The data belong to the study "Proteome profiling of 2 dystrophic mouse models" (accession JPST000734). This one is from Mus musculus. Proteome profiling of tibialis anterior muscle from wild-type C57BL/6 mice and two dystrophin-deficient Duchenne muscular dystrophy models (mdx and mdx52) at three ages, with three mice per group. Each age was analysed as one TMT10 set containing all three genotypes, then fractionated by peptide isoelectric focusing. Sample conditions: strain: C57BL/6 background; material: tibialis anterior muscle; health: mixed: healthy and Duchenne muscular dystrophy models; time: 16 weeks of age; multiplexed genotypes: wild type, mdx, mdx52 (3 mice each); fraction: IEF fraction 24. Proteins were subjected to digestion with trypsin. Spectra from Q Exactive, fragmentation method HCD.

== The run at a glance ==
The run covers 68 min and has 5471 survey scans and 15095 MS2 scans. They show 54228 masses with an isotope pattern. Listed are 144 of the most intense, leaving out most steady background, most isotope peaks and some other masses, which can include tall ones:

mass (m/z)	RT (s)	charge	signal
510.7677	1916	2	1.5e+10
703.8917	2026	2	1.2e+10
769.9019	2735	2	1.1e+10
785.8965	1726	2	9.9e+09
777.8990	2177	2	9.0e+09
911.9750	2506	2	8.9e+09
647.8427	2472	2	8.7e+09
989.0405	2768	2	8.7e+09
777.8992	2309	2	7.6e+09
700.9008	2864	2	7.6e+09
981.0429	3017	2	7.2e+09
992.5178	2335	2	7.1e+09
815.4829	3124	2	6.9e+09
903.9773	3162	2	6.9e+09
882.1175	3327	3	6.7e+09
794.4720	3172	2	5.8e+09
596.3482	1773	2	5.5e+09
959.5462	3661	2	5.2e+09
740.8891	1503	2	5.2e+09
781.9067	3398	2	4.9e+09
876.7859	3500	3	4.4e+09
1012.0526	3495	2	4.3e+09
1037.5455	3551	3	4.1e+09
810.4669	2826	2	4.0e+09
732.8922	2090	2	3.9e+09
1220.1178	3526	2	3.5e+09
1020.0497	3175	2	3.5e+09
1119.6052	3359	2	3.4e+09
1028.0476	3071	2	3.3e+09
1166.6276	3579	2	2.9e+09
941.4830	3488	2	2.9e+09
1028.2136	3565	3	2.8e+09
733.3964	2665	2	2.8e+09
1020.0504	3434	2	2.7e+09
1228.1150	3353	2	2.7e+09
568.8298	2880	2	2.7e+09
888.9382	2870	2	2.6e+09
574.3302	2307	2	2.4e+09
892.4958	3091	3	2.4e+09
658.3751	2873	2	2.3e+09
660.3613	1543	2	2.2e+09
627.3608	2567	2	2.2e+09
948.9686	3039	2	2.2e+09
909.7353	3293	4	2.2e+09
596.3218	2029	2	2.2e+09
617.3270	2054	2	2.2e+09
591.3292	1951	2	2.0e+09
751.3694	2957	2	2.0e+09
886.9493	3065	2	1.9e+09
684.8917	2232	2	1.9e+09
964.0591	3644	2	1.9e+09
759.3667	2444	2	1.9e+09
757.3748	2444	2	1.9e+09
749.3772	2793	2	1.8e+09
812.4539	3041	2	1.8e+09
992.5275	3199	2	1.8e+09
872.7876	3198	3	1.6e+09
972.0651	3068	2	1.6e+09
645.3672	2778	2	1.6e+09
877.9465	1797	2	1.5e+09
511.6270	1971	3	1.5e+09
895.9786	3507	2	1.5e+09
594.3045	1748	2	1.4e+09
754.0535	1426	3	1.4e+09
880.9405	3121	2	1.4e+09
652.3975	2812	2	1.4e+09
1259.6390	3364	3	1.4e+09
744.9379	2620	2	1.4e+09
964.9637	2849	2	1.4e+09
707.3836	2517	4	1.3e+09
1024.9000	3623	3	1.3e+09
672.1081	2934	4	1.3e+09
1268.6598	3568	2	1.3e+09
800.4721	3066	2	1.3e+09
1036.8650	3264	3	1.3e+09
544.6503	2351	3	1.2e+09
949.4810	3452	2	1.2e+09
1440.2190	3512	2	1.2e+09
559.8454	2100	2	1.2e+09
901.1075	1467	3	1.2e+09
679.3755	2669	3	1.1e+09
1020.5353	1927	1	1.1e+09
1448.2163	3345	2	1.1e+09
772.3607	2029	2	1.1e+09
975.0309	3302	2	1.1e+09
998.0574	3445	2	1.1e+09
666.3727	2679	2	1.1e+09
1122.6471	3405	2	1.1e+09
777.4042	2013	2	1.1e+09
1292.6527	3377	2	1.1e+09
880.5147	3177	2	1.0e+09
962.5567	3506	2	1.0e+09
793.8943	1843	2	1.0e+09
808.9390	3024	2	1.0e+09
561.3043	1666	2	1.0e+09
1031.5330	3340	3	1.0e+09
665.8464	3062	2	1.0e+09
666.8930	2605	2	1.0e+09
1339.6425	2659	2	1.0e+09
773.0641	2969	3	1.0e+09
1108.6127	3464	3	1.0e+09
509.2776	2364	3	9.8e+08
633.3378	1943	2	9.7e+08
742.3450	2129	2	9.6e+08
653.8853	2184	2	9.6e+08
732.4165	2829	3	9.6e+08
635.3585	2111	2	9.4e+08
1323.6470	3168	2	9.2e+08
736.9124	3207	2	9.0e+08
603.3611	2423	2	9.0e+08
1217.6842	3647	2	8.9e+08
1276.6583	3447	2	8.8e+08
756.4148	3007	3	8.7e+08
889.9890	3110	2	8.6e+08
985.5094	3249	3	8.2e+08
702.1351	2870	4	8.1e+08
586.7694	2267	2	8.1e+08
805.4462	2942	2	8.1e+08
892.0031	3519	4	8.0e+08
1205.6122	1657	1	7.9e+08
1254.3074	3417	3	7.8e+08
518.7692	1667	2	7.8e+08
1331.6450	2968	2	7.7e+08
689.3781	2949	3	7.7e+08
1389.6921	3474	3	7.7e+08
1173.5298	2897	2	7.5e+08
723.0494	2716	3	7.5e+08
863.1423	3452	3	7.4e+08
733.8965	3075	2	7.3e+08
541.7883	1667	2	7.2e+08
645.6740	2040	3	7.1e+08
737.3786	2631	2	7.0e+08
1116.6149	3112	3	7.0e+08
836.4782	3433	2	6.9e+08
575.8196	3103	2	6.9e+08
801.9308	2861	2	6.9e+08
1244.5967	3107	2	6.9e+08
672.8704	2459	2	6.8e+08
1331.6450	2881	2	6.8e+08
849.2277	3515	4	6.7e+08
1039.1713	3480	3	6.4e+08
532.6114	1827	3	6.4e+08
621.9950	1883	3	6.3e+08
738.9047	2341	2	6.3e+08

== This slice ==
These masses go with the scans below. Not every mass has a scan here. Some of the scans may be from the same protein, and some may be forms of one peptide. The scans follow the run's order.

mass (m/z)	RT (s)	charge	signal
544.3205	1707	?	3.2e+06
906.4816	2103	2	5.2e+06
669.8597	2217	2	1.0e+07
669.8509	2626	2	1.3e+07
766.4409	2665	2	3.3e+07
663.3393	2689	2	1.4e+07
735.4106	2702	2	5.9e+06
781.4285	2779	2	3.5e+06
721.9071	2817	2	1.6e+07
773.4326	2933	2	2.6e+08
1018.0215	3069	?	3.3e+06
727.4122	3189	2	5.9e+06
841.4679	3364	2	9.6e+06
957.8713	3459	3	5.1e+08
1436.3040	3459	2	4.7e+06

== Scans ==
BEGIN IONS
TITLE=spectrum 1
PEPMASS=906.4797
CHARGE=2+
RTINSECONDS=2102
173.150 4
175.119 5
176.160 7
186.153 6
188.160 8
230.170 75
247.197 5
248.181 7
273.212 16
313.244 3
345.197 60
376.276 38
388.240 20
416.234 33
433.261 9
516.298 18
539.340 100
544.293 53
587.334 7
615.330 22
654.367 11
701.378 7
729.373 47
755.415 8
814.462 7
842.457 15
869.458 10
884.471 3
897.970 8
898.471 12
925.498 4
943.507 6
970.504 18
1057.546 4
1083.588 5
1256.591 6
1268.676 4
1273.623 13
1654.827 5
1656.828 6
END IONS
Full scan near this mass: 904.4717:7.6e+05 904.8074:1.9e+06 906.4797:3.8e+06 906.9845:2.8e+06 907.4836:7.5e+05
Interpreted peaks:
y(1) +K(+229.16)	376.276
y(2) +Y	539.340
y(3) +N(+0.98)	654.367
y(4) +T	755.415
y(5) +N	869.458
y(6) +T	970.504
y(7) +I	1083.588
y(9) +AN	1268.676
b(1) +(+229.16)-D	345.197
b(2) +A	416.234
b(3) +Q	544.293
b(4) +A	615.330
b(5) +N	729.373
b(6) +I	842.457
b(7) +T	943.507
b(8) +N	1057.546
b(10) +TN(+0.98)	1273.623
b(7)-18	925.498
b(10)-17	1256.591
a(2)	388.240
a(3)	516.298
a(4)	587.334
a(5)	701.378
a(6)	814.462
prec-17(2+)	897.970
whole tag	230.170
prec-17(2+) isotope	898.471
Best candidate: (+229.16)-DAQANITNTN(+0.98)YK(+229.16) [very strong]
Source protein: Nebulin (Neb, A0A571BF58)

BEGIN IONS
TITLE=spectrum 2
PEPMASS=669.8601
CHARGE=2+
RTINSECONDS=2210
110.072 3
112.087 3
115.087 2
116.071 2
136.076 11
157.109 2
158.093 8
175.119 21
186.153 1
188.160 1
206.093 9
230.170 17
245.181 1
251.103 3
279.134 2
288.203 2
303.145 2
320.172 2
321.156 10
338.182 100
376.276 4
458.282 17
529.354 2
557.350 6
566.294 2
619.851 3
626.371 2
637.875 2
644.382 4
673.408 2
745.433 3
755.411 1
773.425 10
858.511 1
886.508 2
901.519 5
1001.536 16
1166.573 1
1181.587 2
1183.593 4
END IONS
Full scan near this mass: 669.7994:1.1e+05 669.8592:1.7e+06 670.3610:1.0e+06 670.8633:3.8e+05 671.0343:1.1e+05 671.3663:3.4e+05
Interpreted peaks:
y(1) +R	175.119
y(2) +Y	338.182
y(4) +ID	566.294
b(1) +(+229.16)-K(+100.02)	458.282
b(2) +V	557.350
b(3) +S	644.382
b(4) +E	773.425
b(5) +I	886.508
b(6) +D	1001.536
y(1)-18	157.109
y(1)-17	158.093
y(2)-18	320.172
y(2)-17	321.156
b(3)-18	626.371
b(4)-18	755.411
a(2)	529.354
a(4)	745.433
a(5)	858.511
immonium R-17	112.087
immonium Y	136.076
whole tag	230.170
Best candidate: (+229.16)-K(+100.02)VSEIDYR [strong]
Source protein: Nebulin (Neb, A0A571BF58)

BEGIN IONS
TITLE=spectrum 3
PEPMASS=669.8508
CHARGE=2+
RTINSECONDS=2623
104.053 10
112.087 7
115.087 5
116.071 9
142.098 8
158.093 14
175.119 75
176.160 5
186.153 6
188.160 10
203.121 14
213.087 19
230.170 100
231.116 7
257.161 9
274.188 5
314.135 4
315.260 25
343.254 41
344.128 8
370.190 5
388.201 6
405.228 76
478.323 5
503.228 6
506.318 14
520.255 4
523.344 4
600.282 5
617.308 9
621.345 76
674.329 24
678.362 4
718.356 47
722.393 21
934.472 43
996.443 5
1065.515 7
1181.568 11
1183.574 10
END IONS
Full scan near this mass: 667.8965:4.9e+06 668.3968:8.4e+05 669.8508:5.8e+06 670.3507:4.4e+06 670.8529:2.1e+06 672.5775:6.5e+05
Interpreted peaks:
y(1) +R	175.119
y(2) +V	274.188
y(3) +M	405.228
y(4) +D	520.255
y(5) +P	617.308
y(6) +T	718.356
y(8) +YD	996.443
b(1) +(+229.16)-L	343.254
b(2) +Y	506.318
b(3) +D	621.345
b(4) +T	722.393
b(6) +PD	934.472
b(7) +M	1065.515
y(1)-17	158.093
y(2)-17	257.161
y(3)-17	388.201
y(4)-17	503.228
y(5)-17	600.282
a(1)	315.260
a(2)	478.323
int MV-28	203.121
int PD	213.087
int MV	231.116
int DTP	314.135
int PDM	344.128
immonium M	104.053
immonium R-17	112.087
whole tag	230.170
Best candidate: (+229.16)-LYDTPDMVR [very strong]
Source protein: Nebulin (Neb, A0A571BF58)

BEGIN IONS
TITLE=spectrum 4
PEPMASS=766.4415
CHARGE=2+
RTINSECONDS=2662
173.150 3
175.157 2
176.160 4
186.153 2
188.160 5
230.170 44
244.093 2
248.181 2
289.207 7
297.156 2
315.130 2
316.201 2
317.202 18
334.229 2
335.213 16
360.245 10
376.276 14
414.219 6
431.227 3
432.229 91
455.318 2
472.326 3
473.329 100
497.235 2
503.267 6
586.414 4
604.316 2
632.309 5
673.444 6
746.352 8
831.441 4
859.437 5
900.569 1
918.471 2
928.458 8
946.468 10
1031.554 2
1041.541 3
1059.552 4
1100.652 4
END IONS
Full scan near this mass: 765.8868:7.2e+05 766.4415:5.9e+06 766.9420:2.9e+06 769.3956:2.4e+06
Interpreted peaks:
y(1) +K(+229.16)	376.276
y(2) +P	473.329
y(3) +I	586.414
y(4) +S	673.444
y(6) +NI	900.569
y(8) +AE	1100.652
b(1) +(+229.16)-S	317.202
b(2) +N(+0.98)	432.229
b(3) +A	503.267
b(4) +E	632.309
b(5) +N	746.352
b(6) +I	859.437
b(7) +S	946.468
b(8) +I	1059.552
y(2)-18	455.318
b(2)-18	414.219
b(7)-18	928.458
b(8)-18	1041.541
a(1)	289.207
a(4)	604.316
a(6)	831.441
a(7)	918.471
a(8)	1031.554
int EN	244.093
int AEN	315.130
whole tag	230.170
Best candidate: (+229.16)-SN(+0.98)AENISIPK(+229.16) [very strong]
Source protein: Nebulin (Neb, A0A571BF58)

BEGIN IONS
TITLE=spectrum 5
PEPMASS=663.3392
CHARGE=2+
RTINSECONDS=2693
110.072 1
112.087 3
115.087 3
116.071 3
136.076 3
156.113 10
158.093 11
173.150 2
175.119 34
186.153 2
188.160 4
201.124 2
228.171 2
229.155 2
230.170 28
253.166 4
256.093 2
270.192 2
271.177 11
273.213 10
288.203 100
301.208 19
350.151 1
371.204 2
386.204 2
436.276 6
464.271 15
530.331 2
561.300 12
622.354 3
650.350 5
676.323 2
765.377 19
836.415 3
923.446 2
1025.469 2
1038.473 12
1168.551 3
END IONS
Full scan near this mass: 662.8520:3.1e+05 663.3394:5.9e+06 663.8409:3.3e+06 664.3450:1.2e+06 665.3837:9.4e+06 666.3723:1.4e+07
Interpreted peaks:
y(1) +R	175.119
y(2) +L	288.203
y(5) +ASD	561.300
y(6) +N(+0.98)	676.323
y(8) +YW	1025.469
b(1) +(+229.16)-A	301.208
b(2) +Y	464.271
b(3) +W	650.350
b(4) +N(+0.98)	765.377
b(5) +A	836.415
b(6) +S	923.446
b(7) +D	1038.473
y(1)-17	158.093
y(2)-18	270.192
y(2)-17	271.177
y(3)-17	386.204
a(1)	273.213
a(2)	436.276
a(3)	622.354
int YW	350.151
immonium R-17	112.087
immonium Y	136.076
whole tag	230.170
Best candidate: (+229.16)-AYWN(+0.98)ASDLR [very strong]
Source protein: Nebulin (Neb, A0A571BF58)

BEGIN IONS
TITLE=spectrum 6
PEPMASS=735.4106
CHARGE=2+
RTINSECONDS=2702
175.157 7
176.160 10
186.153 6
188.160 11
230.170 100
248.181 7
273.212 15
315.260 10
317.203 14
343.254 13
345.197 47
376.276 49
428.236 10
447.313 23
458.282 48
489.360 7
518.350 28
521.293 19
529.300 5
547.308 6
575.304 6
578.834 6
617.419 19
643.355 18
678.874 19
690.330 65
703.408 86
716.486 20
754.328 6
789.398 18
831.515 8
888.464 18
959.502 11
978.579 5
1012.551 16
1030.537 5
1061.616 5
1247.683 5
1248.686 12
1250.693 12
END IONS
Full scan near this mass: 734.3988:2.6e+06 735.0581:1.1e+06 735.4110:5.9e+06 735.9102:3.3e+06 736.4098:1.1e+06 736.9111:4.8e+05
Interpreted peaks:
y(1) +K(+229.16)	376.276
y(2) +A	447.313
y(3) +A	518.350
y(4) +V	617.419
y(5) +V	716.486
y(6) +D	831.515
y(7) +F	978.579
b(1) +(+229.16)-D	345.197
b(4) +M(+15.99)FD	754.328
y(8)-64	1061.616
b(2)-64	428.236
b(3)-64	575.304
b(4)-64	690.330
b(5)-64	789.398
b(6)-64	888.464
b(7)-64	959.502
b(8)-64	1030.537
a(1)	317.203
prec-64(2+)	703.408
whole tag	230.170
Best candidate: (+229.16)-DM(+15.99)FDVVAAK(+229.16) [very strong]
Source protein: Nebulin (Neb, A0A571BF58)

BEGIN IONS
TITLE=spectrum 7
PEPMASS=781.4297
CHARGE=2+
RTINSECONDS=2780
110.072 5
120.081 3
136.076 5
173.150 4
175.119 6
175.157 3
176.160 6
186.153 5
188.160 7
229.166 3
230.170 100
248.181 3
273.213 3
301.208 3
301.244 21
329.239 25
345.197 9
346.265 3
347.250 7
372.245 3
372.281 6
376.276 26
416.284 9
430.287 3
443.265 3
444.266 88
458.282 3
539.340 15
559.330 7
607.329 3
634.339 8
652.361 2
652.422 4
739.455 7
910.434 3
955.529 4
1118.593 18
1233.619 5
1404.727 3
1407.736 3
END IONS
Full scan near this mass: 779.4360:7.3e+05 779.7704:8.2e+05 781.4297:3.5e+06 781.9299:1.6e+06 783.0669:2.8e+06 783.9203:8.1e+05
Interpreted peaks:
y(1) +K(+229.16)	376.276
y(2) +Y	539.340
y(3) +L	652.422
y(4) +S	739.455
y(6) +SE	955.529
y(7) +Y	1118.593
y(8) +N(+0.98)	1233.619
b(1) +(+229.16)-V	329.239
b(2) +N(+0.98)	444.266
b(3) +Y	607.329
b(6) +SES	910.434
a(1)	301.244
immonium Y	136.076
whole tag	230.170
Best candidate: (+229.16)-VN(+0.98)YSESLYK(+229.16) [very strong]
Source protein: Nebulin (Neb, A0A571BF58)

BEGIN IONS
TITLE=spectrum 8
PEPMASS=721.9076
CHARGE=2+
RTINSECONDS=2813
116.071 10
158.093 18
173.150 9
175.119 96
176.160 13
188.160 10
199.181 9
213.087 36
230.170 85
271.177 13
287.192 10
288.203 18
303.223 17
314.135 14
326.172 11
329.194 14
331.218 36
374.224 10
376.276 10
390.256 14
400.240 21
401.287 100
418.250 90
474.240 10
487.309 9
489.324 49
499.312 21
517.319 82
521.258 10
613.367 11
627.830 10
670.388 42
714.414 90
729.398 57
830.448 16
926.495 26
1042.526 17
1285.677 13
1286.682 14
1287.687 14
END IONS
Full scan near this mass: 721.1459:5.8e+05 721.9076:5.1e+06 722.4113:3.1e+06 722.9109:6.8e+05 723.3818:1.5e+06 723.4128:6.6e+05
Interpreted peaks:
y(1) +R	175.119
y(2) +L	288.203
y(3) +L	401.287
y(5) +PD	613.367
y(6) +T	714.414
y(8) +PD	926.495
b(1) +(+229.16)-T	331.218
b(2) +S	418.250
b(3) +V	517.319
b(5) +PD	729.398
b(6) +T	830.448
b(8) +PD	1042.526
y(1)-17	158.093
y(2)-17	271.177
b(2)-18	400.240
b(3)-18	499.312
a(1)	303.223
a(2)	390.256
a(3)	489.324
int PD	213.087
int PDT	314.135
int PDL	326.172
whole tag	230.170
Best candidate: (+229.16)-TSVPDTPDLLR [very strong]
Source protein: Nebulin (Neb, A0A571BF58)

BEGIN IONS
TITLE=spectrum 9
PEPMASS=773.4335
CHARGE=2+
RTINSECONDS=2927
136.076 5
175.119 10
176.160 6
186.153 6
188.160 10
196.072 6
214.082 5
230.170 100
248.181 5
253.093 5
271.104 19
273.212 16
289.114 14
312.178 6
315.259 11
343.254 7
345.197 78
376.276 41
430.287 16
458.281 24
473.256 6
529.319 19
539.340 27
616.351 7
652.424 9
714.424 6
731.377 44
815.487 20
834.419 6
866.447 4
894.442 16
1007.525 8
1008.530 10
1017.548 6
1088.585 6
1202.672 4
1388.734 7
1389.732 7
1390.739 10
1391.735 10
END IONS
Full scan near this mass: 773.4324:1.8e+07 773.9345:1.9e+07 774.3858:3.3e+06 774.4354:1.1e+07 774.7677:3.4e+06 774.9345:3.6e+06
Interpreted peaks:
y(1) +K(+229.16)	376.276
y(2) +Y	539.340
y(3) +L	652.424
y(4) +Y	815.487
y(6) +SD	1017.548
y(7) +A	1088.585
b(1) +(+229.16)-D	345.197
b(2) +I	458.281
b(3) +A	529.319
b(4) +S	616.351
b(5) +D	731.377
b(6) +Y	894.442
b(7) +L	1007.525
a(2)	430.287
a(6)	866.447
immonium Y	136.076
whole tag	230.170
b(7) isotope	1008.530
Best candidate: (+229.16)-DIASDYLYK(+229.16) [very strong]
Source protein: Nebulin (Neb, A0A571BF58)

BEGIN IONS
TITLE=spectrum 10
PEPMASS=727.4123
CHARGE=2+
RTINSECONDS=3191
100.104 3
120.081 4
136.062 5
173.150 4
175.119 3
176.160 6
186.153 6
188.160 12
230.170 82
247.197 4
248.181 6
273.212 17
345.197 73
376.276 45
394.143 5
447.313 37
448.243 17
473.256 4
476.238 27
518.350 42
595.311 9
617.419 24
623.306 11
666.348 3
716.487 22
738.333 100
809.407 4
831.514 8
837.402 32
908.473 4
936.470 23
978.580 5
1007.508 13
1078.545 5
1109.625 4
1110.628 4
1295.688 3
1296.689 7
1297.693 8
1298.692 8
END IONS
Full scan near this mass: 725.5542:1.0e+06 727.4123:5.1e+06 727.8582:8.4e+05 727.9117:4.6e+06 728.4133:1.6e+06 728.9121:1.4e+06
Relative to scan 6, the neutral mass is about 16.00 Da lighter. The peaks in common include that scan's b(1), y(1), y(2), y(3), y(4), y(5), y(6) and y(7). Shifted by that mass: that scan's b(4) to 738.333.
Interpreted peaks:
y(1) +K(+229.16)	376.276
y(2) +A	447.313
y(3) +A	518.350
y(4) +V	617.419
y(5) +V	716.487
y(6) +D	831.514
y(7) +F	978.580
y(8) +M	1109.625
b(1) +(+229.16)-D	345.197
b(2) +M	476.238
b(3) +F	623.306
b(4) +D	738.333
b(5) +V	837.402
b(6) +V	936.470
b(7) +A	1007.508
b(8) +A	1078.545
a(2)	448.243
a(3)	595.311
a(5)	809.407
a(6)	908.473
int MFD	394.143
immonium F	120.081
whole tag	230.170
y(8) isotope	1110.628
Best candidate: (+229.16)-DMFDVVAAK(+229.16) [very strong]
Source protein: Nebulin (Neb, A0A571BF58)

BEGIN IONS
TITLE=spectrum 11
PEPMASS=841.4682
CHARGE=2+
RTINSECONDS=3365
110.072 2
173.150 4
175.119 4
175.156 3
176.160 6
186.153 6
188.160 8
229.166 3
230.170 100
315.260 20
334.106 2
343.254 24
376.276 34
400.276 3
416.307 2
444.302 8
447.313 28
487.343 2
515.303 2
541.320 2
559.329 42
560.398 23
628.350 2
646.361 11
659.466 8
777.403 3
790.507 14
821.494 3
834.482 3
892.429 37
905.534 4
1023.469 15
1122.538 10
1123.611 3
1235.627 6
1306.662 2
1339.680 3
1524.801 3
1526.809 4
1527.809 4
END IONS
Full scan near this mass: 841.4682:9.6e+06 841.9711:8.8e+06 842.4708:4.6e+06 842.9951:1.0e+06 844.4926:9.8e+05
Interpreted peaks:
y(1) +K(+229.16)	376.276
y(2) +A	447.313
y(3) +L	560.398
y(4) +V	659.466
y(5) +M	790.507
y(6) +D	905.534
y(8) +SM	1123.611
y(10) +TD	1339.680
b(1) +(+229.16)-L	343.254
b(2) +T	444.302
b(3) +D	559.329
b(4) +S	646.361
b(5) +M	777.403
b(6) +D	892.429
b(7) +M	1023.469
b(8) +V	1122.538
b(9) +L	1235.627
b(10) +A	1306.662
b(3)-18	541.320
b(4)-18	628.350
a(1)	315.260
a(2)	416.307
int DSM	334.106
whole tag	230.170
Best candidate: (+229.16)-LTDSMDMVLAK(+229.16) [very strong]
Source protein: Nebulin (Neb, A0A571BF58)

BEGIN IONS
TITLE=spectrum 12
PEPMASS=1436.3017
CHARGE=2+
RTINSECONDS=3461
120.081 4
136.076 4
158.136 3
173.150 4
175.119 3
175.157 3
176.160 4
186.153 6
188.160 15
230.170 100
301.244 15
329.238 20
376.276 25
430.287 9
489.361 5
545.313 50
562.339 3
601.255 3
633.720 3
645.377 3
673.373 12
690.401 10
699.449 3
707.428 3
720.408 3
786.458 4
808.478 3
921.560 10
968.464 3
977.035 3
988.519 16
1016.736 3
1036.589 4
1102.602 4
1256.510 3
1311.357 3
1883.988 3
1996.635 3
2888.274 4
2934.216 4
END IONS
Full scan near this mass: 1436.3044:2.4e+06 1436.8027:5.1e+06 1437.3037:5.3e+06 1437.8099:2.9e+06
Interpreted peaks:
y(1) +K(+229.16)	376.276
y(2) +L	489.361
y(3) +W(+31.99)	707.428
y(4) +T	808.478
y(5) +L	921.560
y(6) +D	1036.589
b(1) +(+229.16)-V	329.238
b(2) +T	430.287
b(3) +D	545.313
b(4) +Q	673.373
b(5) +I	786.458
b(7) +SD	988.519
y(3)-17	690.401
a(1)	301.244
a(4)	645.377
immonium Y	136.076
whole tag	230.170
Best candidate: (+229.16)-VTDQISDIVYK(+229.16)DDLTW(+31.99)LK(+229.16) [strong]
Source protein: Nebulin (Neb, A0A571BF58)

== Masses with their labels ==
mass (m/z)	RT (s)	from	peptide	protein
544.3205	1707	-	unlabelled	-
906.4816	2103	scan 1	(+229.16)-DAQANITNTN(+0.98)YK(+229.16)	Neb
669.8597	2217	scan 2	(+229.16)-K(+100.02)VSEIDYR	Neb
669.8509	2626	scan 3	(+229.16)-LYDTPDMVR	Neb
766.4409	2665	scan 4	(+229.16)-SN(+0.98)AENISIPK(+229.16)	Neb
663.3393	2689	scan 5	(+229.16)-AYWN(+0.98)ASDLR	Neb
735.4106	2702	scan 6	(+229.16)-DM(+15.99)FDVVAAK(+229.16)	Neb
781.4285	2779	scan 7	(+229.16)-VN(+0.98)YSESLYK(+229.16)	Neb
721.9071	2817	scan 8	(+229.16)-TSVPDTPDLLR	Neb
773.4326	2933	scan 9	(+229.16)-DIASDYLYK(+229.16)	Neb
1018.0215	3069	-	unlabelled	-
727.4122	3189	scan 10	(+229.16)-DMFDVVAAK(+229.16)	Neb
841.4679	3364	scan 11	(+229.16)-LTDSMDMVLAK(+229.16)	Neb
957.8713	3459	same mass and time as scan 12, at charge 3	(+229.16)-VTDQISDIVYK(+229.16)DDLTW(+31.99)LK(+229.16)	Neb
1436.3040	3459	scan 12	(+229.16)-VTDQISDIVYK(+229.16)DDLTW(+31.99)LK(+229.16)	Neb

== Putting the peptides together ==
- Scans 1, 2, 3, 4, 5, 6, 7, 8, 9, 10, 11 and 12: 11 peptides of Nebulin (Neb, A0A571BF58). These scans cover residues 1137-1145, 2122-2133, 2211-2221, 2989-2997, 4483-4491, 4652-4661, 5531-5538, 5559-5576, 5829-5837, 5897-5907 and 5981-5989 of its 7523 residues.